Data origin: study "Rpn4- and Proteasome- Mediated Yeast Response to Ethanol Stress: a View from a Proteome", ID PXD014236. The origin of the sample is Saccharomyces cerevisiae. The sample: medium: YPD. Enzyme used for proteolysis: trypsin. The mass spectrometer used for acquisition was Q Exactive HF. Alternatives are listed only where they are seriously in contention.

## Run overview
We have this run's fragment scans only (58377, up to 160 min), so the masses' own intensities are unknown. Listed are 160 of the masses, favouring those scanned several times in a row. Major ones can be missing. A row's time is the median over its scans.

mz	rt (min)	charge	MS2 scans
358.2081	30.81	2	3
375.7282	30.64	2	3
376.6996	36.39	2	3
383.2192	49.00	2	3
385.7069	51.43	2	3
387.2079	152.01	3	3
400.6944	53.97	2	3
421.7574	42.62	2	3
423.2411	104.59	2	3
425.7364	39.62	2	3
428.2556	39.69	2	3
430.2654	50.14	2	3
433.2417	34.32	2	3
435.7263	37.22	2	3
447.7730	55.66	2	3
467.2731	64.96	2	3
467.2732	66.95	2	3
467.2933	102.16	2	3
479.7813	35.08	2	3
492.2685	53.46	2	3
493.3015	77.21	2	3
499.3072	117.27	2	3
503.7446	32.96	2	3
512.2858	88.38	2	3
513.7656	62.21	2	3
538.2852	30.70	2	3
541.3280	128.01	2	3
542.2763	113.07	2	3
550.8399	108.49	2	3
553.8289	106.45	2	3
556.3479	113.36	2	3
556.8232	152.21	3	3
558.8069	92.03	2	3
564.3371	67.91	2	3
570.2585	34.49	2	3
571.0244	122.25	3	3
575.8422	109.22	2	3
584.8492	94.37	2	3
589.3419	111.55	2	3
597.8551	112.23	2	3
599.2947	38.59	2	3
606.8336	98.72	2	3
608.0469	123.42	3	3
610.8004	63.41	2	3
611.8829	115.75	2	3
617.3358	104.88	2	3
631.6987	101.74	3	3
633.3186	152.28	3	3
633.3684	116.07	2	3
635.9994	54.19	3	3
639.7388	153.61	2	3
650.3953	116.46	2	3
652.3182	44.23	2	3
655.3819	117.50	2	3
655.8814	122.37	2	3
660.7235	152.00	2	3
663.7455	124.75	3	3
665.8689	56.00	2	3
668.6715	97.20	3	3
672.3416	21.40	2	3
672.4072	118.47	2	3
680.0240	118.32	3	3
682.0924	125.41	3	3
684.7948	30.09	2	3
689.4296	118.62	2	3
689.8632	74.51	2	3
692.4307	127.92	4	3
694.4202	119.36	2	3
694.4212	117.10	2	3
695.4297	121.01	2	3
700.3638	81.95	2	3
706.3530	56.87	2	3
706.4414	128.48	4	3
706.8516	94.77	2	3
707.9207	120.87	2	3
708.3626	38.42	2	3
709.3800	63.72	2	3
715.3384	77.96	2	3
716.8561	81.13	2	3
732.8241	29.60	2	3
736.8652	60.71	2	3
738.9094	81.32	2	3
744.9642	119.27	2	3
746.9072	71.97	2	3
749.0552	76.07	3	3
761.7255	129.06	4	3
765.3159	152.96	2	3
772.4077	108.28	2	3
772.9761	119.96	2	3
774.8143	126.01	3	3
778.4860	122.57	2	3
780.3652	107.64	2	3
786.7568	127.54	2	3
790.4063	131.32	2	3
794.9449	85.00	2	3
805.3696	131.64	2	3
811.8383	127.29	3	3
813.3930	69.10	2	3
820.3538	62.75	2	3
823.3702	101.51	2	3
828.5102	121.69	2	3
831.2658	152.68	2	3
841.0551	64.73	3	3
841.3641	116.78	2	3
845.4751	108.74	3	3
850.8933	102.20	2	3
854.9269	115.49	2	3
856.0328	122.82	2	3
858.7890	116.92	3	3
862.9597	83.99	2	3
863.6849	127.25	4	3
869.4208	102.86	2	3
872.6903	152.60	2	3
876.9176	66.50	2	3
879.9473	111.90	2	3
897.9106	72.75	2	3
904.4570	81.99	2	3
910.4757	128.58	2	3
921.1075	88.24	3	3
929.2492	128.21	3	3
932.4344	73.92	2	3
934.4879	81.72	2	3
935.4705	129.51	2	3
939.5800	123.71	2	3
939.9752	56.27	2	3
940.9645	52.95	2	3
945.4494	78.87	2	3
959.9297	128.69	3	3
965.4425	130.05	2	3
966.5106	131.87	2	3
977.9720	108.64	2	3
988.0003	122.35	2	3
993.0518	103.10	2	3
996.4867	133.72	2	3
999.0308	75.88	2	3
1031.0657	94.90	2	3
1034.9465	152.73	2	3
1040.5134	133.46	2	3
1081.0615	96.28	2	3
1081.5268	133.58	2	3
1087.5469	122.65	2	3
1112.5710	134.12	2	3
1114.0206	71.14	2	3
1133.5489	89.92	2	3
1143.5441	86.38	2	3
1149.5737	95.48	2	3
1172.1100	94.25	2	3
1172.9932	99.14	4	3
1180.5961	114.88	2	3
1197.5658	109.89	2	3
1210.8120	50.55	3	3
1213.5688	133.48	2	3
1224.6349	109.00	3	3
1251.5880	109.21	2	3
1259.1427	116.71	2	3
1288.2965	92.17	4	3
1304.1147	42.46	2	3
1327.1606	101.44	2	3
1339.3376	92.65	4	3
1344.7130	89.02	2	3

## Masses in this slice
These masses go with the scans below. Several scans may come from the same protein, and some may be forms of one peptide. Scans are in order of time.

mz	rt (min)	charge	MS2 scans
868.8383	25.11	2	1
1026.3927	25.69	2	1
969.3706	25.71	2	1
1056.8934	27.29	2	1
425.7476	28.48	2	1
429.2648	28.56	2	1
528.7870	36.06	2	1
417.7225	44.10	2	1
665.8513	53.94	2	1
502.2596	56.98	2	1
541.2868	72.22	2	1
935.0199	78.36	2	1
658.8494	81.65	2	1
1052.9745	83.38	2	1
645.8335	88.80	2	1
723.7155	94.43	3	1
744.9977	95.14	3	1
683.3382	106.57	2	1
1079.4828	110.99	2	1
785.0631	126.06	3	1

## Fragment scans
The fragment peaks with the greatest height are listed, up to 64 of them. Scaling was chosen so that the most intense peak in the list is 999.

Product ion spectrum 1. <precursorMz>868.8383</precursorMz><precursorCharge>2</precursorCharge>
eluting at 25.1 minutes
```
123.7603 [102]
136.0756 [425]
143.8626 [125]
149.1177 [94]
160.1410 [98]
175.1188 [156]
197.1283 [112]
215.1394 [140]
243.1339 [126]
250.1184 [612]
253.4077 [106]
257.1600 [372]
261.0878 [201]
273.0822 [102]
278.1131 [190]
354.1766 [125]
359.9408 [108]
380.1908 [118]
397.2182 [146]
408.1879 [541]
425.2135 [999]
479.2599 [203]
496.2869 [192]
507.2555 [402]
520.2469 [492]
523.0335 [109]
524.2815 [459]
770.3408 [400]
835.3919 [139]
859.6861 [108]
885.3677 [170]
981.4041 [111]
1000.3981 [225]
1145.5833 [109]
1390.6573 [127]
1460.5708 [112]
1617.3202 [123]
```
Putative peptide: NYGSSNNDDSYGSSNR (very likely)
Source protein: Stress protein DDR48 (DDR48, P18899)
Marked peaks:
```
123.7603 [102] unknown
136.0756 [425] immonium Y
143.8626 [125] unknown
149.1177 [94] unknown
160.1410 [98] unknown
175.1188 [156] y1
197.1283 [112] unknown
215.1394 [140] unknown
243.1339 [126] unknown
250.1184 [612] a2
253.4077 [106] unknown
257.1600 [372] unknown
261.0878 [201] b2-NH3
273.0822 [102] unknown
278.1131 [190] b2
354.1766 [125] unknown
359.9408 [108] unknown
380.1908 [118] unknown
397.2182 [146] unknown
408.1879 [541] unknown
425.2135 [999] unknown
479.2599 [203] unknown
496.2869 [192] unknown
507.2555 [402] unknown
520.2469 [492] y5
523.0335 [109] unknown
524.2815 [459] unknown
770.3408 [400] y7
835.3919 [139] unknown
859.6861 [108] unknown
885.3677 [170] y8
981.4041 [111] unknown
1000.3981 [225] y9
1145.5833 [109] unknown
1390.6573 [127] unknown
1460.5708 [112] unknown
1617.3202 [123] unknown
```

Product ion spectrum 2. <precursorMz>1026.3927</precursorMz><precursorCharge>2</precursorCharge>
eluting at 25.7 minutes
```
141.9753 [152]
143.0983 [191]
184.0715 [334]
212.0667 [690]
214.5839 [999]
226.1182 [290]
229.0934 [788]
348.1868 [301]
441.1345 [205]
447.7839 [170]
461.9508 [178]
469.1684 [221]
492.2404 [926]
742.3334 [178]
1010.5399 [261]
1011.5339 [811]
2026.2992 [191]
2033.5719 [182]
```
Putative peptide: NNNDSYGSNNDDSYGSSNK (toss-up)
Source protein: Stress protein DDR48 (DDR48, P18899), if the peptide is right
Marked peaks:
```
141.9753 [152] unknown
143.0983 [191] unknown
184.0715 [334] unknown
212.0667 [690] b2-NH3
214.5839 [999] unknown
226.1182 [290] unknown
229.0934 [788] b2
348.1868 [301] y3
441.1345 [205] b4-NH3
447.7839 [170] unknown
461.9508 [178] unknown
469.1684 [221] unknown
492.2404 [926] y5
742.3334 [178] y7
1010.5399 [261] unknown
1011.5339 [811] unknown
2026.2992 [191] unknown
2033.5719 [182] unknown
```

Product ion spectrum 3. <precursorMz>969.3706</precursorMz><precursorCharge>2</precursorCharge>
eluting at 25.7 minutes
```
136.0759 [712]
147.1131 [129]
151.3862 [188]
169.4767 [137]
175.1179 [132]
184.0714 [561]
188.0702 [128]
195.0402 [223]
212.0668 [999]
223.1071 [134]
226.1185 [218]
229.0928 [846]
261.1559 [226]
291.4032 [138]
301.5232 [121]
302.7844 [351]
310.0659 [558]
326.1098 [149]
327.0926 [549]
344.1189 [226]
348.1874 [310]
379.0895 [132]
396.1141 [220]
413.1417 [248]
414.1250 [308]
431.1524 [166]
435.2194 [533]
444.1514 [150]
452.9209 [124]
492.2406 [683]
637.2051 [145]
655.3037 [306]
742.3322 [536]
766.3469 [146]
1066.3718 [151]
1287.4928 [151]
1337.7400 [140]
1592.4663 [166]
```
Putative peptide: NNDSYGSNNDDSYGSSNK (near certain)
Source protein: Stress protein DDR48 (DDR48, P18899)
Marked peaks:
```
136.0759 [712] immonium Y
147.1131 [129] y1
151.3862 [188] unknown
169.4767 [137] unknown
175.1179 [132] unknown
184.0714 [561] unknown
188.0702 [128] unknown
195.0402 [223] unknown
212.0668 [999] b2-NH3
223.1071 [134] unknown
226.1185 [218] unknown
229.0928 [846] b2
261.1559 [226] y2
291.4032 [138] unknown
301.5232 [121] unknown
302.7844 [351] unknown
310.0659 [558] unknown
326.1098 [149] b3-H2O
327.0926 [549] b3-NH3
344.1189 [226] b3
348.1874 [310] y3
379.0895 [132] unknown
396.1141 [220] unknown
413.1417 [248] b4-H2O
414.1250 [308] b4-NH3
431.1524 [166] b4
435.2194 [533] y4
444.1514 [150] unknown
452.9209 [124] unknown
492.2406 [683] y5
637.2051 [145] unknown
655.3037 [306] y6
742.3322 [536] y7
766.3469 [146] unknown
1066.3718 [151] unknown
1287.4928 [151] y12
1337.7400 [140] unknown
1592.4663 [166] unknown
```

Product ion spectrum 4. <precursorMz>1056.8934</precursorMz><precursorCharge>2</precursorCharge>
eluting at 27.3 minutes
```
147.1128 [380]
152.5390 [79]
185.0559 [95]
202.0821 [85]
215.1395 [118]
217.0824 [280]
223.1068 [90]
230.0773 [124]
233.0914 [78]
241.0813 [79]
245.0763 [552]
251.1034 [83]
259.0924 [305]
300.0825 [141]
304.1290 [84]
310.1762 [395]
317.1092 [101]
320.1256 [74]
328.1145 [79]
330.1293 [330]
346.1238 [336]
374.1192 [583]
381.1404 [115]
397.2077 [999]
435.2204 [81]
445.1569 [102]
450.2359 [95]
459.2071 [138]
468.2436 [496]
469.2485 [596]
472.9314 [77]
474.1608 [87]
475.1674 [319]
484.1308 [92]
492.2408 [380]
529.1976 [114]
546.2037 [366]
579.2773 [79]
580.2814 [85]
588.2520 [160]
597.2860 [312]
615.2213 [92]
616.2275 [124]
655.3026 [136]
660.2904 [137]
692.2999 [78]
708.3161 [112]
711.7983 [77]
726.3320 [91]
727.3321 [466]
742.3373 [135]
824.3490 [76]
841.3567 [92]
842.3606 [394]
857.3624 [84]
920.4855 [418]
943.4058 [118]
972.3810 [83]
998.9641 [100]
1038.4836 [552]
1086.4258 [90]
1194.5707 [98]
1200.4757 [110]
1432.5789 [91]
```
Putative peptide: SNDDSYGSSNNDDSYGSSNK (very likely)
Source protein: Stress protein DDR48 (DDR48, P18899)
Marked peaks:
```
147.1128 [380] y1
152.5390 [79] unknown
185.0559 [95] b2-NH3
202.0821 [85] b2
215.1395 [118] unknown
217.0824 [280] unknown
223.1068 [90] unknown
230.0773 [124] unknown
233.0914 [78] unknown
241.0813 [79] unknown
245.0763 [552] unknown
251.1034 [83] unknown
259.0924 [305] unknown
300.0825 [141] b3-NH3
304.1290 [84] unknown
310.1762 [395] unknown
317.1092 [101] b3
320.1256 [74] unknown
328.1145 [79] unknown
330.1293 [330] unknown
346.1238 [336] unknown
374.1192 [583] unknown
381.1404 [115] unknown
397.2077 [999] unknown
435.2204 [81] y4
445.1569 [102] unknown
450.2359 [95] unknown
459.2071 [138] unknown
468.2436 [496] unknown
469.2485 [596] unknown
472.9314 [77] unknown
474.1608 [87] unknown
475.1674 [319] unknown
484.1308 [92] unknown
492.2408 [380] y5
529.1976 [114] unknown
546.2037 [366] unknown
579.2773 [79] unknown
580.2814 [85] unknown
588.2520 [160] unknown
597.2860 [312] unknown
615.2213 [92] unknown
616.2275 [124] unknown
655.3026 [136] y6
660.2904 [137] unknown
692.2999 [78] unknown
708.3161 [112] unknown
711.7983 [77] unknown
726.3320 [91] unknown
727.3321 [466] unknown
742.3373 [135] y7
824.3490 [76] unknown
841.3567 [92] unknown
842.3606 [394] unknown
857.3624 [84] y8
920.4855 [418] unknown
943.4058 [118] unknown
972.3810 [83] y9
998.9641 [100] unknown
1038.4836 [552] unknown
1086.4258 [90] y10
1194.5707 [98] unknown
1200.4757 [110] y11
1432.5789 [91] unknown
```

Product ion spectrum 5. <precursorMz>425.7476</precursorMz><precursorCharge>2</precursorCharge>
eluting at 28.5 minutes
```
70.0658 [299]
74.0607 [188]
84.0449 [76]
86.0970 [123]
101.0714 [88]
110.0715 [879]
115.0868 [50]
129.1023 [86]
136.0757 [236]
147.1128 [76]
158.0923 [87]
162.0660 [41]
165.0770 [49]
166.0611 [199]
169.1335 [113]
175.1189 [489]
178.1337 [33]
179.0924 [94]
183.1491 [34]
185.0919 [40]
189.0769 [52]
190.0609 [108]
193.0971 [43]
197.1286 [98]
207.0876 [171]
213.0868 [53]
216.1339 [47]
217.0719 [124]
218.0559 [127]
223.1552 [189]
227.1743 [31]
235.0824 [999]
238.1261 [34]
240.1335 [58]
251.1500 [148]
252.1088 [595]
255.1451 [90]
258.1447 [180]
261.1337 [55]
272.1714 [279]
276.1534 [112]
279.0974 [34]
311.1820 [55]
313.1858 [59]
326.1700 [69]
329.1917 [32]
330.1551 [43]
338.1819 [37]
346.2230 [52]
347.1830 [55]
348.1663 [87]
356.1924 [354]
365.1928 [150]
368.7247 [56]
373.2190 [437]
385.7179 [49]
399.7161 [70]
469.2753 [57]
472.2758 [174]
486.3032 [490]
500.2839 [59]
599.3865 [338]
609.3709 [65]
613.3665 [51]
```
Putative peptide: NHLLPTR (near certain)
Source protein: Large ribosomal subunit protein eL27A (RPL27A, P0C2H6) (or a close relative)
Marked peaks:
```
70.0658 [299] immonium P
74.0607 [188] immonium T
84.0449 [76] unknown
86.0970 [123] immonium L/I
101.0714 [88] unknown
110.0715 [879] immonium H
115.0868 [50] unknown
129.1023 [86] unknown
136.0757 [236] unknown
147.1128 [76] unknown
158.0923 [87] y1-NH3
162.0660 [41] unknown
165.0770 [49] unknown
166.0611 [199] unknown
169.1335 [113] unknown
175.1189 [489] y1
178.1337 [33] unknown
179.0924 [94] unknown
183.1491 [34] unknown
185.0919 [40] unknown
189.0769 [52] unknown
190.0609 [108] unknown
193.0971 [43] unknown
197.1286 [98] unknown
207.0876 [171] unknown
213.0868 [53] unknown
216.1339 [47] unknown
217.0719 [124] unknown
218.0559 [127] unknown
223.1552 [189] internal-HL-CO
227.1743 [31] internal-LL
235.0824 [999] b2-NH3
238.1261 [34] unknown
240.1335 [58] unknown
251.1500 [148] internal-HL
252.1088 [595] b2
255.1451 [90] unknown
258.1447 [180] unknown
261.1337 [55] unknown
272.1714 [279] unknown
276.1534 [112] unknown
279.0974 [34] unknown
311.1820 [55] unknown
313.1858 [59] unknown
326.1700 [69] unknown
329.1917 [32] unknown
330.1551 [43] unknown
338.1819 [37] unknown
346.2230 [52] unknown
347.1830 [55] b3-H2O
348.1663 [87] b3-NH3
356.1924 [354] y3-NH3
365.1928 [150] b3
368.7247 [56] y6++
373.2190 [437] y3
385.7179 [49] unknown
399.7161 [70] unknown
469.2753 [57] y4-NH3
472.2758 [174] unknown
486.3032 [490] y4
500.2839 [59] unknown
599.3865 [338] y5
609.3709 [65] unknown
613.3665 [51] unknown
```

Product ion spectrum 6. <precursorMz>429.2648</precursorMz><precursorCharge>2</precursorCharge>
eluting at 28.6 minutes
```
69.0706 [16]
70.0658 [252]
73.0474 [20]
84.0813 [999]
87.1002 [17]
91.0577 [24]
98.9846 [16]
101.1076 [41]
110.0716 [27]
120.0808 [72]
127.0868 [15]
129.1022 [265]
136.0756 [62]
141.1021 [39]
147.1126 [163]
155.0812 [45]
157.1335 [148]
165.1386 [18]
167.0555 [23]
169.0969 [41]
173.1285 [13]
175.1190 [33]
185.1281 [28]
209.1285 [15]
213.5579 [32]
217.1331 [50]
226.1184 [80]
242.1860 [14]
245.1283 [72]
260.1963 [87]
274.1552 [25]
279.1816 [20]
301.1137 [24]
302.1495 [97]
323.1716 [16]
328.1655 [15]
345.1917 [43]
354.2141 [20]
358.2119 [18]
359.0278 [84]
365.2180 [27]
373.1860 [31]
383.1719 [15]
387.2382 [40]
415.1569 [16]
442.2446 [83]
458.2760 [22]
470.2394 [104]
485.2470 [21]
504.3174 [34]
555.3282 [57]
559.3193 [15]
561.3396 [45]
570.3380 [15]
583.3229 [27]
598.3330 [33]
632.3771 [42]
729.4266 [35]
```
Putative peptide: KPAGPFIK (near certain)
Source protein: ARS-binding factor 2, mitochondrial (ABF2, Q02486)
Marked peaks:
```
69.0706 [16] unknown
70.0658 [252] immonium P
73.0474 [20] unknown
84.0813 [999] immonium K-NH3
87.1002 [17] unknown
91.0577 [24] unknown
98.9846 [16] unknown
101.1076 [41] a1
110.0716 [27] unknown
120.0808 [72] immonium F
127.0868 [15] unknown
129.1022 [265] y1-H2O
136.0756 [62] unknown
141.1021 [39] unknown
147.1126 [163] y1
155.0812 [45] unknown
157.1335 [148] unknown
165.1386 [18] unknown
167.0555 [23] unknown
169.0969 [41] b4-NH3++
173.1285 [13] unknown
175.1190 [33] unknown
185.1281 [28] unknown
209.1285 [15] b2-NH3
213.5579 [32] unknown
217.1331 [50] b5-H2O++
226.1184 [80] internal-PAG
242.1860 [14] y2-H2O
245.1283 [72] unknown
260.1963 [87] y2
274.1552 [25] unknown
279.1816 [20] b3-H2O
301.1137 [24] unknown
302.1495 [97] internal-GPF
323.1716 [16] internal-PAGP
328.1655 [15] unknown
345.1917 [43] unknown
354.2141 [20] b4
358.2119 [18] internal-PFI
359.0278 [84] unknown
365.2180 [27] y7++
373.1860 [31] internal-AGPF
383.1719 [15] unknown
387.2382 [40] unknown
415.1569 [16] unknown
442.2446 [83] unknown
458.2760 [22] unknown
470.2394 [104] internal-PAGPF
485.2470 [21] unknown
504.3174 [34] y4
555.3282 [57] unknown
559.3193 [15] unknown
561.3396 [45] y5
570.3380 [15] a6
583.3229 [27] internal-PAGPFI
598.3330 [33] b6
632.3771 [42] y6
729.4266 [35] y7
```

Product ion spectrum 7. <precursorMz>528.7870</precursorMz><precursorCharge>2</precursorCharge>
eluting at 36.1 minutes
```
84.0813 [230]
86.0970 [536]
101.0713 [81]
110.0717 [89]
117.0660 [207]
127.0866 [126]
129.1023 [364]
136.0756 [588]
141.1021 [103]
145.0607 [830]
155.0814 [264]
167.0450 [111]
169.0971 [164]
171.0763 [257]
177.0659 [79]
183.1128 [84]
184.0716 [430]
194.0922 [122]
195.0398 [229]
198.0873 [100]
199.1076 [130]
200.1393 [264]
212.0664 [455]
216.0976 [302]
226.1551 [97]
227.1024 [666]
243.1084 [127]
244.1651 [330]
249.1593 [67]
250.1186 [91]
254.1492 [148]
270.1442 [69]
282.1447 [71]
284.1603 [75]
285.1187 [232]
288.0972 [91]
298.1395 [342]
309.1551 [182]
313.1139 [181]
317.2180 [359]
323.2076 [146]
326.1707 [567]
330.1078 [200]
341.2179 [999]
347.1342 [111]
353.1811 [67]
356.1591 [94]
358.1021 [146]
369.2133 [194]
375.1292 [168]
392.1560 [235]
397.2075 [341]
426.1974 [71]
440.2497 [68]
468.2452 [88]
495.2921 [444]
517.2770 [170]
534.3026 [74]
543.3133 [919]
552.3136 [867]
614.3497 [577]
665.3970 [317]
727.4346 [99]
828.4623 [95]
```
Putative peptide: SGANLAPEVAK (near certain)
Source protein: Glycerol-3-phosphate dehydrogenase [NAD(+)] 2, mitochondrial (GPD2, P41911)
Marked peaks:
```
84.0813 [230] immonium K-NH3
86.0970 [536] immonium L/I
101.0713 [81] unknown
110.0717 [89] unknown
117.0660 [207] a2
127.0866 [126] unknown
129.1023 [364] y1-H2O
136.0756 [588] unknown
141.1021 [103] unknown
145.0607 [830] b2
155.0814 [264] unknown
167.0450 [111] unknown
169.0971 [164] unknown
171.0763 [257] unknown
177.0659 [79] unknown
183.1128 [84] unknown
184.0716 [430] unknown
194.0922 [122] unknown
195.0398 [229] unknown
198.0873 [100] b3-H2O
199.1076 [130] unknown
200.1393 [264] y2-H2O
212.0664 [455] unknown
216.0976 [302] b3
226.1551 [97] unknown
227.1024 [666] unknown
243.1084 [127] internal-GAN
244.1651 [330] unknown
249.1593 [67] unknown
250.1186 [91] unknown
254.1492 [148] unknown
270.1442 [69] unknown
282.1447 [71] unknown
284.1603 [75] unknown
285.1187 [232] unknown
288.0972 [91] unknown
298.1395 [342] internal-APE
309.1551 [182] unknown
313.1139 [181] b4-NH3
317.2180 [359] y3
323.2076 [146] unknown
326.1707 [567] internal-PEV
330.1078 [200] unknown
341.2179 [999] unknown
347.1342 [111] unknown
353.1811 [67] unknown
356.1591 [94] unknown
358.1021 [146] unknown
369.2133 [194] unknown
375.1292 [168] unknown
392.1560 [235] unknown
397.2075 [341] internal-APEV
426.1974 [71] b5-NH3
440.2497 [68] unknown
468.2452 [88] unknown
495.2921 [444] unknown
517.2770 [170] unknown
534.3026 [74] unknown
543.3133 [919] y5
552.3136 [867] unknown
614.3497 [577] y6
665.3970 [317] unknown
727.4346 [99] y7
828.4623 [95] unknown
```

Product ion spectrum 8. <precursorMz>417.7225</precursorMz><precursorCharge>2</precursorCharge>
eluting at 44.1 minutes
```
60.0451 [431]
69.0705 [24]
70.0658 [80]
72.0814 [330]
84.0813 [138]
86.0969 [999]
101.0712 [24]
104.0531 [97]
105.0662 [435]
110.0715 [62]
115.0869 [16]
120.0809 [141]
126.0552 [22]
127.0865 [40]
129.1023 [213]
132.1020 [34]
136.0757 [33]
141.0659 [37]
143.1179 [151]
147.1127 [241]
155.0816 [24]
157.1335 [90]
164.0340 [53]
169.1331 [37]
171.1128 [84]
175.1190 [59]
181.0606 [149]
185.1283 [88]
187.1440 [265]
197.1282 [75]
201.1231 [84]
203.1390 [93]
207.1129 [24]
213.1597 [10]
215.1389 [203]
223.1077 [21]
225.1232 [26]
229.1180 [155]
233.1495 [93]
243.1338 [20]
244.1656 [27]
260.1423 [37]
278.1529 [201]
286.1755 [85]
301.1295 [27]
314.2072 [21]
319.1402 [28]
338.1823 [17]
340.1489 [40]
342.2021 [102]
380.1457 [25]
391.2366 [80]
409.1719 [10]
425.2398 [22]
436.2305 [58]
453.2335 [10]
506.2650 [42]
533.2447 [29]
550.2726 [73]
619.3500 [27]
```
Putative peptide: SQLDLMK (very likely)
Source protein: ARS-binding factor 2, mitochondrial (ABF2, Q02486)
Marked peaks:
```
60.0451 [431] a1
69.0705 [24] unknown
70.0658 [80] unknown
72.0814 [330] unknown
84.0813 [138] immonium K-NH3
86.0969 [999] immonium L/I
101.0712 [24] immonium Q
104.0531 [97] immonium M
105.0662 [435] unknown
110.0715 [62] unknown
115.0869 [16] unknown
120.0809 [141] unknown
126.0552 [22] unknown
127.0865 [40] unknown
129.1023 [213] y1-H2O
132.1020 [34] unknown
136.0757 [33] unknown
141.0659 [37] unknown
143.1179 [151] unknown
147.1127 [241] y1
155.0816 [24] unknown
157.1335 [90] unknown
164.0340 [53] unknown
169.1331 [37] unknown
171.1128 [84] unknown
175.1190 [59] unknown
181.0606 [149] unknown
185.1283 [88] unknown
187.1440 [265] unknown
197.1282 [75] unknown
201.1231 [84] unknown
203.1390 [93] unknown
207.1129 [24] unknown
213.1597 [10] unknown
215.1389 [203] unknown
223.1077 [21] unknown
225.1232 [26] unknown
229.1180 [155] unknown
233.1495 [93] unknown
243.1338 [20] unknown
244.1656 [27] unknown
260.1423 [37] y2-H2O
278.1529 [201] y2
286.1755 [85] unknown
301.1295 [27] unknown
314.2072 [21] unknown
319.1402 [28] unknown
338.1823 [17] unknown
340.1489 [40] unknown
342.2021 [102] internal-LDL
380.1457 [25] unknown
391.2366 [80] y3
409.1719 [10] unknown
425.2398 [22] unknown
436.2305 [58] unknown
453.2335 [10] unknown
506.2650 [42] y4
533.2447 [29] unknown
550.2726 [73] unknown
619.3500 [27] y5
```

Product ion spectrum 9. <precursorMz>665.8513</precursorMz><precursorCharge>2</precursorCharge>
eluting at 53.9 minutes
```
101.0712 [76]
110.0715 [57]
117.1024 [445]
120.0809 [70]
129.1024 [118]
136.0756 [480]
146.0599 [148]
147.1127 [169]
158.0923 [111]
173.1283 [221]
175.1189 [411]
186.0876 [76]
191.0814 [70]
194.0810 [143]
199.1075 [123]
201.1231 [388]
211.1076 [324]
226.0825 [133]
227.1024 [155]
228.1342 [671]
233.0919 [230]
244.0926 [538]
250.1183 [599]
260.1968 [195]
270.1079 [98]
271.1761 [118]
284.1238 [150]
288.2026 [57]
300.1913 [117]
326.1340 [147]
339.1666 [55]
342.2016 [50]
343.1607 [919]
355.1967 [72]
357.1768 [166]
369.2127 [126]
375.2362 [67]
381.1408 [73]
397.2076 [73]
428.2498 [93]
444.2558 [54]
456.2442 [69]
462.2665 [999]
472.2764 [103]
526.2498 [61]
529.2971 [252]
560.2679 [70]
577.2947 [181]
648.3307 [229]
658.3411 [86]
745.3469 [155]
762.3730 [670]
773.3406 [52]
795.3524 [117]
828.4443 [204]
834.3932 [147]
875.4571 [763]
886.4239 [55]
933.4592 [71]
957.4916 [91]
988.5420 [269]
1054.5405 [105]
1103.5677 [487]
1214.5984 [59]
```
Putative peptide: VQDIINADSSLR (near certain)
Source protein: Myosin light chain 1 (MLC1, P53141)
Marked peaks:
```
101.0712 [76] immonium Q
110.0715 [57] unknown
117.1024 [445] unknown
120.0809 [70] unknown
129.1024 [118] unknown
136.0756 [480] unknown
146.0599 [148] unknown
147.1127 [169] unknown
158.0923 [111] y1-NH3
173.1283 [221] internal-SL-CO
175.1189 [411] y1
186.0876 [76] internal-NA
191.0814 [70] unknown
194.0810 [143] unknown
199.1075 [123] unknown
201.1231 [388] internal-SL
211.1076 [324] b2-NH3
226.0825 [133] unknown
227.1024 [155] unknown
228.1342 [671] b2
233.0919 [230] unknown
244.0926 [538] internal-QD
250.1183 [599] unknown
260.1968 [195] unknown
270.1079 [98] unknown
271.1761 [118] y2-NH3
284.1238 [150] unknown
288.2026 [57] y2
300.1913 [117] unknown
326.1340 [147] b3-NH3
339.1666 [55] unknown
342.2016 [50] internal-DII
343.1607 [919] b3
355.1967 [72] unknown
357.1768 [166] internal-QDI
369.2127 [126] unknown
375.2362 [67] y3
381.1408 [73] unknown
397.2076 [73] unknown
428.2498 [93] a4
444.2558 [54] y4-H2O
456.2442 [69] b4
462.2665 [999] y4
472.2764 [103] unknown
526.2498 [61] unknown
529.2971 [252] unknown
560.2679 [70] y5-NH3
577.2947 [181] y5
648.3307 [229] y6
658.3411 [86] unknown
745.3469 [155] y7-NH3
762.3730 [670] y7
773.3406 [52] unknown
795.3524 [117] unknown
828.4443 [204] unknown
834.3932 [147] unknown
875.4571 [763] y8
886.4239 [55] unknown
933.4592 [71] unknown
957.4916 [91] unknown
988.5420 [269] y9
1054.5405 [105] unknown
1103.5677 [487] y10
1214.5984 [59] y11-NH3
```

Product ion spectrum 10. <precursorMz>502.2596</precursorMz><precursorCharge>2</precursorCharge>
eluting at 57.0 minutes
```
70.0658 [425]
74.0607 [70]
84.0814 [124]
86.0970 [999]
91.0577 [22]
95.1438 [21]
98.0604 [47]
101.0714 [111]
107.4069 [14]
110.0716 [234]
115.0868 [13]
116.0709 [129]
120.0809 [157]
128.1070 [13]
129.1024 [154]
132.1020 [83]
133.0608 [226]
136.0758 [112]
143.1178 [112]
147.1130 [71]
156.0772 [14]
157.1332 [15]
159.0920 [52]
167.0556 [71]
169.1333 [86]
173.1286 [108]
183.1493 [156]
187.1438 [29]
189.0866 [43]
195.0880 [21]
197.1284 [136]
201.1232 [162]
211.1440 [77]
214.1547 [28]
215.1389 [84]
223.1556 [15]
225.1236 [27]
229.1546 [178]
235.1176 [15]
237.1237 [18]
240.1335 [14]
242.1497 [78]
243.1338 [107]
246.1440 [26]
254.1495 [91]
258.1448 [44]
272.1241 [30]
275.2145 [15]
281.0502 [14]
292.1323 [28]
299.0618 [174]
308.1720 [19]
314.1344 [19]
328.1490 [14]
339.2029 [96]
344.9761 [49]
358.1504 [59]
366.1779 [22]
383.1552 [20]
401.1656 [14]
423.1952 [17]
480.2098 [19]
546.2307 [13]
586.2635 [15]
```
Putative peptide: unidentified

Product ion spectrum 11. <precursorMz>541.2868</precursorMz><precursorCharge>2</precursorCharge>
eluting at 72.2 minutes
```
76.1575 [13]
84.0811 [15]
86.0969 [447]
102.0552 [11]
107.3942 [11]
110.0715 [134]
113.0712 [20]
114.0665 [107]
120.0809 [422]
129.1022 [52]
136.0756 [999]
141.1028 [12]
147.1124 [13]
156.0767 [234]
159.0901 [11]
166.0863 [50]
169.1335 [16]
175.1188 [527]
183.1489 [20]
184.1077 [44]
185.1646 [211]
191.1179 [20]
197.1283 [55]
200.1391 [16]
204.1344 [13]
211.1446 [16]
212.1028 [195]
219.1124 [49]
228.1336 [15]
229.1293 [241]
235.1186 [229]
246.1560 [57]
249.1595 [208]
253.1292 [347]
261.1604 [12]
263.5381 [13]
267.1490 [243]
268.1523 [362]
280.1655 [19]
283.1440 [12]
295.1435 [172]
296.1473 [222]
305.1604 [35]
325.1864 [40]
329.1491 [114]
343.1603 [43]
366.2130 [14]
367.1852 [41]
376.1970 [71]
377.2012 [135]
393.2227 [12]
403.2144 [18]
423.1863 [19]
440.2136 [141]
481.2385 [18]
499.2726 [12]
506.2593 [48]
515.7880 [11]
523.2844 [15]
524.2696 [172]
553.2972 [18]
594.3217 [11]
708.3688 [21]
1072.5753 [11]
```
Putative peptide: YLPNIDLPH (very likely)
Source protein: Glycerol-3-phosphate dehydrogenase [NAD(+)] 2, mitochondrial (GPD2, P41911)
Marked peaks:
```
76.1575 [13] unknown
84.0811 [15] unknown
86.0969 [447] immonium L/I
102.0552 [11] unknown
107.3942 [11] unknown
110.0715 [134] immonium H
113.0712 [20] unknown
114.0665 [107] unknown
120.0809 [422] unknown
129.1022 [52] unknown
136.0756 [999] immonium Y
141.1028 [12] unknown
147.1124 [13] unknown
156.0767 [234] y1
159.0901 [11] unknown
166.0863 [50] unknown
169.1335 [16] unknown
175.1188 [527] unknown
183.1489 [20] unknown
184.1077 [44] unknown
185.1646 [211] unknown
191.1179 [20] unknown
197.1283 [55] unknown
200.1391 [16] unknown
204.1344 [13] unknown
211.1446 [16] unknown
212.1028 [195] unknown
219.1124 [49] unknown
228.1336 [15] unknown
229.1293 [241] unknown
235.1186 [229] y2-H2O
246.1560 [57] unknown
249.1595 [208] a2
253.1292 [347] y2
261.1604 [12] unknown
263.5381 [13] unknown
267.1490 [243] unknown
268.1523 [362] unknown
280.1655 [19] unknown
283.1440 [12] unknown
295.1435 [172] unknown
296.1473 [222] unknown
305.1604 [35] unknown
325.1864 [40] internal-LPN
329.1491 [114] unknown
343.1603 [43] internal-NID
366.2130 [14] y3
367.1852 [41] unknown
376.1970 [71] unknown
377.2012 [135] unknown
393.2227 [12] unknown
403.2144 [18] y7++
423.1863 [19] unknown
440.2136 [141] internal-PNID
481.2385 [18] y4
499.2726 [12] unknown
506.2593 [48] unknown
515.7880 [11] unknown
523.2844 [15] unknown
524.2696 [172] unknown
553.2972 [18] internal-PNIDL
594.3217 [11] y5
708.3688 [21] y6
1072.5753 [11] unknown
```

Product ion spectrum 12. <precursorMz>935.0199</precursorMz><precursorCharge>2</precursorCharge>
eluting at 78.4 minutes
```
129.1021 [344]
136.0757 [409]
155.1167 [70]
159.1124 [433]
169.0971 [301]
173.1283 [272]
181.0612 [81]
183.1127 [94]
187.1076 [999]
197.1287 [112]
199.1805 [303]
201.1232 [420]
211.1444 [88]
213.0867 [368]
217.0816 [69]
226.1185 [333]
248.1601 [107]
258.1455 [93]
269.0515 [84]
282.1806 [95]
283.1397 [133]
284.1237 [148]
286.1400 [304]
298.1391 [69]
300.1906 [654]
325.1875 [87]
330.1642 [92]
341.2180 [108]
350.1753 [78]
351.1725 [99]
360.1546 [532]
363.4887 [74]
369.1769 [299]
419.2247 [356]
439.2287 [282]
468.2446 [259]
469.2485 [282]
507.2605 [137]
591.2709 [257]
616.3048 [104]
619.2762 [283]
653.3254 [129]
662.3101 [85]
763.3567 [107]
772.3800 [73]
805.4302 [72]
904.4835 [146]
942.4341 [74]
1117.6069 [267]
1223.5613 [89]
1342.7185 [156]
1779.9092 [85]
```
Putative peptide: SVLLNPQGGVVDDTIITK (very likely)
Source protein: Aminomethyltransferase, mitochondrial (GCV1, P48015)
Marked peaks:
```
129.1021 [344] y1-H2O
136.0757 [409] unknown
155.1167 [70] unknown
159.1124 [433] a2
169.0971 [301] b2-H2O
173.1283 [272] unknown
181.0612 [81] unknown
183.1127 [94] unknown
187.1076 [999] b2
197.1287 [112] unknown
199.1805 [303] unknown
201.1232 [420] unknown
211.1444 [88] unknown
213.0867 [368] unknown
217.0816 [69] unknown
226.1185 [333] unknown
248.1601 [107] y2
258.1455 [93] unknown
269.0515 [84] unknown
282.1806 [95] b3-H2O
283.1397 [133] internal-PQG
284.1237 [148] unknown
286.1400 [304] unknown
298.1391 [69] unknown
300.1906 [654] b3
325.1875 [87] internal-LNP
330.1642 [92] internal-DTI
341.2180 [108] internal-LLN
350.1753 [78] unknown
351.1725 [99] unknown
360.1546 [532] unknown
363.4887 [74] unknown
369.1769 [299] unknown
419.2247 [356] unknown
439.2287 [282] internal-PQGGV
468.2446 [259] unknown
469.2485 [282] unknown
507.2605 [137] unknown
591.2709 [257] unknown
616.3048 [104] unknown
619.2762 [283] unknown
653.3254 [129] unknown
662.3101 [85] unknown
763.3567 [107] unknown
772.3800 [73] unknown
805.4302 [72] y7
904.4835 [146] unknown
942.4341 [74] unknown
1117.6069 [267] y11
1223.5613 [89] unknown
1342.7185 [156] y13
1779.9092 [85] unknown
```

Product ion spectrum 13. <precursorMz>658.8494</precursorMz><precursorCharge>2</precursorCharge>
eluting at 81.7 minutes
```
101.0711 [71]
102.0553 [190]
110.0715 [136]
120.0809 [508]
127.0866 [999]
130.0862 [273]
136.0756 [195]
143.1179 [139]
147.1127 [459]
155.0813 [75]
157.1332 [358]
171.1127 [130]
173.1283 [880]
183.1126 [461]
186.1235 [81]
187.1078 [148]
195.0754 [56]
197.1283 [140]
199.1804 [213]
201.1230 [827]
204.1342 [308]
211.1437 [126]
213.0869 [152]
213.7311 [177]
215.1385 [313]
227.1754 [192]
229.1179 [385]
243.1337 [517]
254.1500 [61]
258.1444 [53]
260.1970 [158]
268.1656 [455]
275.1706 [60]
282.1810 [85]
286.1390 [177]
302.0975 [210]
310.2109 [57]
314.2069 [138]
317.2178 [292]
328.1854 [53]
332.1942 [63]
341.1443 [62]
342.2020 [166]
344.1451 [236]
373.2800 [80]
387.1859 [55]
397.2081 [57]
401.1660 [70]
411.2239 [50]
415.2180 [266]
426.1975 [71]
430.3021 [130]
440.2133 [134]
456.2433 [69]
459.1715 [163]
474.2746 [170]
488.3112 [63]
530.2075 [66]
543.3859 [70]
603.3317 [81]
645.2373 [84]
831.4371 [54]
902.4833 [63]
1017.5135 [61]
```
Putative peptide: VTVDADIDDILK (near certain)
Source protein: ISWI chromatin-remodeling complex ATPase ISW2 (ISW2, Q08773)
Marked peaks:
```
101.0711 [71] unknown
102.0553 [190] unknown
110.0715 [136] unknown
120.0809 [508] unknown
127.0866 [999] unknown
130.0862 [273] y1-NH3
136.0756 [195] unknown
143.1179 [139] unknown
147.1127 [459] y1
155.0813 [75] unknown
157.1332 [358] unknown
171.1127 [130] unknown
173.1283 [880] a2
183.1126 [461] b2-H2O
186.1235 [81] unknown
187.1078 [148] unknown
195.0754 [56] unknown
197.1283 [140] unknown
199.1804 [213] unknown
201.1230 [827] b2
204.1342 [308] unknown
211.1437 [126] unknown
213.0869 [152] unknown
213.7311 [177] unknown
215.1385 [313] unknown
227.1754 [192] unknown
229.1179 [385] unknown
243.1337 [517] unknown
254.1500 [61] unknown
258.1444 [53] unknown
260.1970 [158] y2
268.1656 [455] unknown
275.1706 [60] unknown
282.1810 [85] b3-H2O
286.1390 [177] internal-VDA
302.0975 [210] internal-DAD
310.2109 [57] unknown
314.2069 [138] unknown
317.2178 [292] unknown
328.1854 [53] unknown
332.1942 [63] unknown
341.1443 [62] unknown
342.2020 [166] internal-DIL
344.1451 [236] internal-DID
373.2800 [80] y3
387.1859 [55] internal-TVDA
397.2081 [57] b4-H2O
401.1660 [70] internal-VDAD
411.2239 [50] unknown
415.2180 [266] b4
426.1975 [71] unknown
430.3021 [130] unknown
440.2133 [134] unknown
456.2433 [69] unknown
459.1715 [163] internal-DIDD
474.2746 [170] unknown
488.3112 [63] y4
530.2075 [66] unknown
543.3859 [70] unknown
603.3317 [81] y5
645.2373 [84] unknown
831.4371 [54] y7
902.4833 [63] y8
1017.5135 [61] y9
```

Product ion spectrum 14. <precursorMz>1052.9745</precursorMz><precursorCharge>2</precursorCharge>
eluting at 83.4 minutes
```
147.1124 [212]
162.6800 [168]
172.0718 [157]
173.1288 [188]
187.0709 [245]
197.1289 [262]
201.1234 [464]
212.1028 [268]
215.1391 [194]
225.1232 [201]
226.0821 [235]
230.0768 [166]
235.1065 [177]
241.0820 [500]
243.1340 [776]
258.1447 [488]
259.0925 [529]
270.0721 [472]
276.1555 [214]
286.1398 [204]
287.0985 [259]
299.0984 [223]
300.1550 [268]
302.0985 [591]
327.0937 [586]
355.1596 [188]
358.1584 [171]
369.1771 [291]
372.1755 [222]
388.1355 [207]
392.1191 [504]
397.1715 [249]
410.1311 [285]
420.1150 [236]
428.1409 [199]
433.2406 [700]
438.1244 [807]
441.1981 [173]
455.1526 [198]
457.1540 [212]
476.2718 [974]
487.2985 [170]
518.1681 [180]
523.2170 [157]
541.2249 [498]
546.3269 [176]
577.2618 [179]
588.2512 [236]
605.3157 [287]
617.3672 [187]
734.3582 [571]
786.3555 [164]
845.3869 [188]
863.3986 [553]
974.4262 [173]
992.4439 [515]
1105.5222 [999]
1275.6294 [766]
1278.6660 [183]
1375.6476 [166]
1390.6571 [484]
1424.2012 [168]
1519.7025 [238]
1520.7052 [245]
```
Putative peptide: GNDGEIEDGILEEEESLEK (near certain)
Source protein: Ino eighty subunit 2 (IES2, P40154)
Marked peaks:
```
147.1124 [212] y1
162.6800 [168] unknown
172.0718 [157] b2
173.1288 [188] unknown
187.0709 [245] unknown
197.1289 [262] unknown
201.1234 [464] unknown
212.1028 [268] unknown
215.1391 [194] unknown
225.1232 [201] unknown
226.0821 [235] unknown
230.0768 [166] unknown
235.1065 [177] unknown
241.0820 [500] unknown
243.1340 [776] unknown
258.1447 [488] y2-H2O
259.0925 [529] unknown
270.0721 [472] b3-NH3
276.1555 [214] y2
286.1398 [204] internal-DGI
287.0985 [259] b3
299.0984 [223] unknown
300.1550 [268] internal-GEI
302.0985 [591] internal-DGE
327.0937 [586] b4-NH3
355.1596 [188] unknown
358.1584 [171] internal-IED
369.1771 [291] unknown
372.1755 [222] internal-EIE
388.1355 [207] internal-EEE
392.1191 [504] unknown
397.1715 [249] unknown
410.1311 [285] unknown
420.1150 [236] unknown
428.1409 [199] unknown
433.2406 [700] unknown
438.1244 [807] unknown
441.1981 [173] unknown
455.1526 [198] b5-H2O
457.1540 [212] unknown
476.2718 [974] y4
487.2985 [170] unknown
518.1681 [180] unknown
523.2170 [157] unknown
541.2249 [498] unknown
546.3269 [176] unknown
577.2618 [179] unknown
588.2512 [236] unknown
605.3157 [287] y5
617.3672 [187] unknown
734.3582 [571] y6
786.3555 [164] unknown
845.3869 [188] y7-H2O
863.3986 [553] y7
974.4262 [173] y8-H2O
992.4439 [515] y8
1105.5222 [999] y9
1275.6294 [766] y11
1278.6660 [183] unknown
1375.6476 [166] unknown
1390.6571 [484] y12
1424.2012 [168] unknown
1519.7025 [238] y13
1520.7052 [245] y13 iso1
```

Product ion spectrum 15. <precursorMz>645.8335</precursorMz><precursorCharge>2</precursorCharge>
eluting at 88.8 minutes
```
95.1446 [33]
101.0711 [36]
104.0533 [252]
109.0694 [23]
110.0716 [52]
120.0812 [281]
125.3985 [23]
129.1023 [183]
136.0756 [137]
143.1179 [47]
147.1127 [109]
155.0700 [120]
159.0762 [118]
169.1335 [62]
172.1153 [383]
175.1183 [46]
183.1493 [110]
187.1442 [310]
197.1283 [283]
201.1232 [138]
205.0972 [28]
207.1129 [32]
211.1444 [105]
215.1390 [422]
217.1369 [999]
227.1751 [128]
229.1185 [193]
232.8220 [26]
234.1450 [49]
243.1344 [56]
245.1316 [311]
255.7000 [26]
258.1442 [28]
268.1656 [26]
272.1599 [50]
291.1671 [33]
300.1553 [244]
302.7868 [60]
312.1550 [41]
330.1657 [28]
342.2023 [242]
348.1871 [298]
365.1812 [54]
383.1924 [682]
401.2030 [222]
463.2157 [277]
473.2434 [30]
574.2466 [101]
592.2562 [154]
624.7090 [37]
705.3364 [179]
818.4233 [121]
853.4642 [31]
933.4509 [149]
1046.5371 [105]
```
Putative peptide: MLLDLLEDGGSK (near certain)
Source protein: Ino eighty subunit 2 (IES2, P40154)
Marked peaks:
```
95.1446 [33] unknown
101.0711 [36] unknown
104.0533 [252] immonium M
109.0694 [23] unknown
110.0716 [52] unknown
120.0812 [281] unknown
125.3985 [23] unknown
129.1023 [183] y1-H2O
136.0756 [137] unknown
143.1179 [47] unknown
147.1127 [109] y1
155.0700 [120] unknown
159.0762 [118] unknown
169.1335 [62] unknown
172.1153 [383] unknown
175.1183 [46] unknown
183.1493 [110] unknown
187.1442 [310] unknown
197.1283 [283] unknown
201.1232 [138] internal-LD-CO
205.0972 [28] unknown
207.1129 [32] unknown
211.1444 [105] unknown
215.1390 [422] internal-LE-CO
217.1369 [999] a2
227.1751 [128] internal-LL
229.1185 [193] internal-LD
232.8220 [26] unknown
234.1450 [49] y2
243.1344 [56] internal-LE
245.1316 [311] b2
255.7000 [26] unknown
258.1442 [28] unknown
268.1656 [26] unknown
272.1599 [50] unknown
291.1671 [33] y3
300.1553 [244] unknown
302.7868 [60] unknown
312.1550 [41] unknown
330.1657 [28] unknown
342.2023 [242] internal-LLD
348.1871 [298] y4
365.1812 [54] unknown
383.1924 [682] unknown
401.2030 [222] y8-NH3++
463.2157 [277] y5
473.2434 [30] b4
574.2466 [101] y6-H2O
592.2562 [154] y6
624.7090 [37] unknown
705.3364 [179] y7
818.4233 [121] y8
853.4642 [31] unknown
933.4509 [149] y9
1046.5371 [105] y10
```

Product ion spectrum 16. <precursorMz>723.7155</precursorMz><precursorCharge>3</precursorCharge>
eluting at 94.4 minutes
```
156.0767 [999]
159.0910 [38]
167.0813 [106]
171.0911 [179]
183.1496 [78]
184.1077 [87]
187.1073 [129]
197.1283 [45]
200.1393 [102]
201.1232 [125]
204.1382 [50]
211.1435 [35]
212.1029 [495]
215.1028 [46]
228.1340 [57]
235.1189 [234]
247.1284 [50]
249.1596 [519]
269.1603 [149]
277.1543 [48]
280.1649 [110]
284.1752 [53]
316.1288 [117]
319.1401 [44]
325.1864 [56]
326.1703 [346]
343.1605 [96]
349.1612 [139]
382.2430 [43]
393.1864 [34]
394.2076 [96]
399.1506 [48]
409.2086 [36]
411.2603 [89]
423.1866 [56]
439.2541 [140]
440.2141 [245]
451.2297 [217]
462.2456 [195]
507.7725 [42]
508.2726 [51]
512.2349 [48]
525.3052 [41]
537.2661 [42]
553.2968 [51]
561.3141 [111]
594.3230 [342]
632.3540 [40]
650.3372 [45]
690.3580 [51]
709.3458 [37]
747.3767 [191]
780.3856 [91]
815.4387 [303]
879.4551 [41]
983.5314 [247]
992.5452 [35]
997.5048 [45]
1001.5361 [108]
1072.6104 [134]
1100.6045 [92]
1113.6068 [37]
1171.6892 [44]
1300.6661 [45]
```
Putative peptide: YLPNIDLPHNLVADPDLLH (near certain)
Source protein: Glycerol-3-phosphate dehydrogenase [NAD(+)] 2, mitochondrial (GPD2, P41911)
Marked peaks:
```
156.0767 [999] y1
159.0910 [38] unknown
167.0813 [106] unknown
171.0911 [179] unknown
183.1496 [78] unknown
184.1077 [87] unknown
187.1073 [129] unknown
197.1283 [45] unknown
200.1393 [102] unknown
201.1232 [125] unknown
204.1382 [50] unknown
211.1435 [35] unknown
212.1029 [495] unknown
215.1028 [46] unknown
228.1340 [57] unknown
235.1189 [234] unknown
247.1284 [50] unknown
249.1596 [519] a2
269.1603 [149] y2
277.1543 [48] b2
280.1649 [110] unknown
284.1752 [53] unknown
316.1288 [117] unknown
319.1401 [44] unknown
325.1864 [56] internal-LPN
326.1703 [346] internal-DLP
343.1605 [96] internal-NID
349.1612 [139] internal-PHN
382.2430 [43] y3
393.1864 [34] unknown
394.2076 [96] unknown
399.1506 [48] internal-ADPD
409.2086 [36] unknown
411.2603 [89] unknown
423.1866 [56] unknown
439.2541 [140] internal-IDLP
440.2141 [245] internal-PNID
451.2297 [217] unknown
462.2456 [195] internal-LPHN
507.7725 [42] unknown
508.2726 [51] unknown
512.2349 [48] unknown
525.3052 [41] unknown
537.2661 [42] unknown
553.2968 [51] internal-PNIDL
561.3141 [111] internal-PHNLV
594.3230 [342] y5
632.3540 [40] internal-PHNLVA
650.3372 [45] unknown
690.3580 [51] unknown
709.3458 [37] y6
747.3767 [191] unknown
780.3856 [91] y7
815.4387 [303] unknown
879.4551 [41] y8
983.5314 [247] unknown
992.5452 [35] y9
997.5048 [45] unknown
1001.5361 [108] unknown
1072.6104 [134] unknown
1100.6045 [92] unknown
1113.6068 [37] unknown
1171.6892 [44] unknown
1300.6661 [45] unknown
```

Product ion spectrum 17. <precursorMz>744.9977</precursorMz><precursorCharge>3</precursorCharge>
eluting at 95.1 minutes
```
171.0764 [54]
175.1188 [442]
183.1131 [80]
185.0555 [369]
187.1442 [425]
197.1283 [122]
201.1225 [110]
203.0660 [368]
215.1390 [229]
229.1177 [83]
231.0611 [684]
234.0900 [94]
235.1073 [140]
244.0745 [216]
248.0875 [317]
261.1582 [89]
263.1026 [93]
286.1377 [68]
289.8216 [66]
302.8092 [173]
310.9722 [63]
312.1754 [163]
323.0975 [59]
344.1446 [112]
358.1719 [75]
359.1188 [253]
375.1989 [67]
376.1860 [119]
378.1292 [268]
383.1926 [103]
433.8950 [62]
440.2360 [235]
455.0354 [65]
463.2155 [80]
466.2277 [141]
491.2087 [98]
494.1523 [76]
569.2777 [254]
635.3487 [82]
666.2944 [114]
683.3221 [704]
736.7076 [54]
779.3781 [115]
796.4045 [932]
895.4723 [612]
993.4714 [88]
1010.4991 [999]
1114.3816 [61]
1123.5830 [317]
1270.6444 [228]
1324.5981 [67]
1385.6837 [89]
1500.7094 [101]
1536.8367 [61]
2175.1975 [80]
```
Putative peptide: DDQC[+57.0215]TIDDFIDVINEQHR (near certain)
Source protein: Ribosome-interacting GTPase 2 (RBG2, P53295)
Marked peaks:
```
171.0764 [54] unknown
175.1188 [442] y1
183.1131 [80] unknown
185.0555 [369] unknown
187.1442 [425] internal-TI-CO
197.1283 [122] internal-TI-H2O
201.1225 [110] internal-ID-CO
203.0660 [368] a2
215.1390 [229] internal-TI
229.1177 [83] internal-ID
231.0611 [684] b2
234.0900 [94] unknown
235.1073 [140] internal-DF-CO
244.0745 [216] unknown
248.0875 [317] unknown
261.1582 [89] internal-FI
263.1026 [93] internal-DF
286.1377 [68] unknown
289.8216 [66] unknown
302.8092 [173] unknown
310.9722 [63] unknown
312.1754 [163] y2
323.0975 [59] unknown
344.1446 [112] internal-IDD
358.1719 [75] unknown
359.1188 [253] b3
375.1989 [67] unknown
376.1860 [119] internal-DFI
378.1292 [268] internal-DDF
383.1926 [103] unknown
433.8950 [62] unknown
440.2360 [235] y3
455.0354 [65] unknown
463.2155 [80] unknown
466.2277 [141] unknown
491.2087 [98] internal-IDDF
494.1523 [76] unknown
569.2777 [254] y4
635.3487 [82] unknown
666.2944 [114] y5-NH3
683.3221 [704] y5
736.7076 [54] unknown
779.3781 [115] y6-NH3
796.4045 [932] y6
895.4723 [612] y7
993.4714 [88] y8-NH3
1010.4991 [999] y8
1114.3816 [61] unknown
1123.5830 [317] y9
1270.6444 [228] y10
1324.5981 [67] unknown
1385.6837 [89] y11
1500.7094 [101] y12
1536.8367 [61] unknown
2175.1975 [80] unknown
```

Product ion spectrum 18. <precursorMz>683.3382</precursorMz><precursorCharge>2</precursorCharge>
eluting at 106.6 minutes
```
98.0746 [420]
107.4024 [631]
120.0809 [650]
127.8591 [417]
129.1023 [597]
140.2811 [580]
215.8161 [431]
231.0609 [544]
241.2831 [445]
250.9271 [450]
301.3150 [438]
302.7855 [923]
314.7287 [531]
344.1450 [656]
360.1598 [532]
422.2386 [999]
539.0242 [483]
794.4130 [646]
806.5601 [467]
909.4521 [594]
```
Putative peptide: DDLLDMIQFGAK (very likely)
Source protein: ISWI chromatin-remodeling complex ATPase ISW2 (ISW2, Q08773)
Marked peaks:
```
98.0746 [420] unknown
107.4024 [631] unknown
120.0809 [650] immonium F
127.8591 [417] unknown
129.1023 [597] y1-H2O
140.2811 [580] unknown
215.8161 [431] unknown
231.0609 [544] b2
241.2831 [445] unknown
250.9271 [450] unknown
301.3150 [438] unknown
302.7855 [923] unknown
314.7287 [531] unknown
344.1450 [656] b3
360.1598 [532] internal-LDM
422.2386 [999] y4
539.0242 [483] unknown
794.4130 [646] y7
806.5601 [467] unknown
909.4521 [594] y8
```

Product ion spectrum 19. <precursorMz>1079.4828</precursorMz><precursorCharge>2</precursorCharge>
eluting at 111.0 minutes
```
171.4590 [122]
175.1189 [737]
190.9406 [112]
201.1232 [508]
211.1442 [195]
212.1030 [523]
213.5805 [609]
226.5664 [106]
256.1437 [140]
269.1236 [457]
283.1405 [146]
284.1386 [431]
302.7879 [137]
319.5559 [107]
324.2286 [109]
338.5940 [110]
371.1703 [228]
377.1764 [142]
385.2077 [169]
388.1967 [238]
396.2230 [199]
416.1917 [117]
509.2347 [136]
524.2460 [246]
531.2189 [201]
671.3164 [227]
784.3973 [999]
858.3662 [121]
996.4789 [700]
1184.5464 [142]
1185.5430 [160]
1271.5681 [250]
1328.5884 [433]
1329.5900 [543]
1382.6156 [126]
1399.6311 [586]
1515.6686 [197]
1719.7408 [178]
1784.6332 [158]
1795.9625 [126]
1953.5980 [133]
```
Putative peptide: DIPNGFDAGSGMPDIFFSDR (near certain)
Source protein: Enhancer of mRNA-decapping protein 3 (EDC3, P39998)
Marked peaks:
```
171.4590 [122] unknown
175.1189 [737] y1
190.9406 [112] unknown
201.1232 [508] a2
211.1442 [195] internal-IP
212.1030 [523] internal-PN
213.5805 [609] unknown
226.5664 [106] unknown
256.1437 [140] unknown
269.1236 [457] internal-PNG
283.1405 [146] unknown
284.1386 [431] unknown
302.7879 [137] unknown
319.5559 [107] unknown
324.2286 [109] unknown
338.5940 [110] unknown
371.1703 [228] unknown
377.1764 [142] y3
385.2077 [169] unknown
388.1967 [238] unknown
396.2230 [199] unknown
416.1917 [117] internal-PNGF
509.2347 [136] unknown
524.2460 [246] y4
531.2189 [201] internal-PNGFD
671.3164 [227] y5
784.3973 [999] y6
858.3662 [121] unknown
996.4789 [700] y8
1184.5464 [142] y10
1185.5430 [160] y10 iso1
1271.5681 [250] y11
1328.5884 [433] y12
1329.5900 [543] y12 iso1
1382.6156 [126] y13-NH3
1399.6311 [586] y13
1515.6686 [197] unknown
1719.7408 [178] unknown
1784.6332 [158] unknown
1795.9625 [126] unknown
1953.5980 [133] unknown
```

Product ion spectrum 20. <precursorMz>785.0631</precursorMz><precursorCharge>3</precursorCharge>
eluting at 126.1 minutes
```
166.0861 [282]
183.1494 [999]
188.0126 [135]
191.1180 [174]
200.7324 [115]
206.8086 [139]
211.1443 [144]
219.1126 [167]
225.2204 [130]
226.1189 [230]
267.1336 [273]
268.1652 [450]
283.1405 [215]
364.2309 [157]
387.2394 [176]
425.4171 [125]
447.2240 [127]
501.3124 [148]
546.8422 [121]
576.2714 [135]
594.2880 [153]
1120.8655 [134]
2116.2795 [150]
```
Putative peptide: no confident match

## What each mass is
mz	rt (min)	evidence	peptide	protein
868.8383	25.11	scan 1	NYGSSNNDDSYGSSNR	DDR48
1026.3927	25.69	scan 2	NNNDSYGSNNDDSYGSSNK (uncertain)	DDR48, if the peptide is right
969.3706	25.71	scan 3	NNDSYGSNNDDSYGSSNK	DDR48
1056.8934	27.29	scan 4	SNDDSYGSSNNDDSYGSSNK	DDR48
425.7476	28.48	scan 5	NHLLPTR	RPL27A (or a close relative)
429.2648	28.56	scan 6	KPAGPFIK	ABF2
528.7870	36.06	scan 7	SGANLAPEVAK	GPD2
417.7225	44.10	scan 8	SQLDLMK	ABF2
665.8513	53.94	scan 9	VQDIINADSSLR	MLC1
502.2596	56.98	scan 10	no label	-
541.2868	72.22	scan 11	YLPNIDLPH	GPD2
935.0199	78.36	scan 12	SVLLNPQGGVVDDTIITK	GCV1
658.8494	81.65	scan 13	VTVDADIDDILK	ISW2
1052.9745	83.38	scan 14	GNDGEIEDGILEEEESLEK	IES2
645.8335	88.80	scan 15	MLLDLLEDGGSK	IES2
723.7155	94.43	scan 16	YLPNIDLPHNLVADPDLLH	GPD2
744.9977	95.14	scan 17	DDQC[+57.0215]TIDDFIDVINEQHR	RBG2
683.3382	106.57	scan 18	DDLLDMIQFGAK	ISW2
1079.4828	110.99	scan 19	DIPNGFDAGSGMPDIFFSDR	EDC3
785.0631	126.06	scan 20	no label	-

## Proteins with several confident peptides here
- Scans 1, 3 and 4: 3 peptides of Stress protein DDR48 (DDR48, P18899). These scans cover residues 108-125, 288-307 and 403-418 of its 430 residues. Scan 2 may belong here too.
- Scans 6 and 8: 2 peptides of ARS-binding factor 2, mitochondrial (ABF2, Q02486). These scans cover residues 118-125 and 142-148 of its 183 residues.
- Scans 7, 11 and 16: 3 peptides of Glycerol-3-phosphate dehydrogenase [NAD(+)] 2, mitochondrial (GPD2, P41911). These scans cover residues 144-162 and 229-239 of its 440 residues.
- Scans 13 and 18: 2 peptides of ISWI chromatin-remodeling complex ATPase ISW2 (ISW2, Q08773). These scans cover residues 655-666 and 676-687 of its 1120 residues.
- Scans 14 and 15: 2 peptides of Ino eighty subunit 2 (IES2, P40154). These scans cover residues 114-132 and 219-230 of its 320 residues.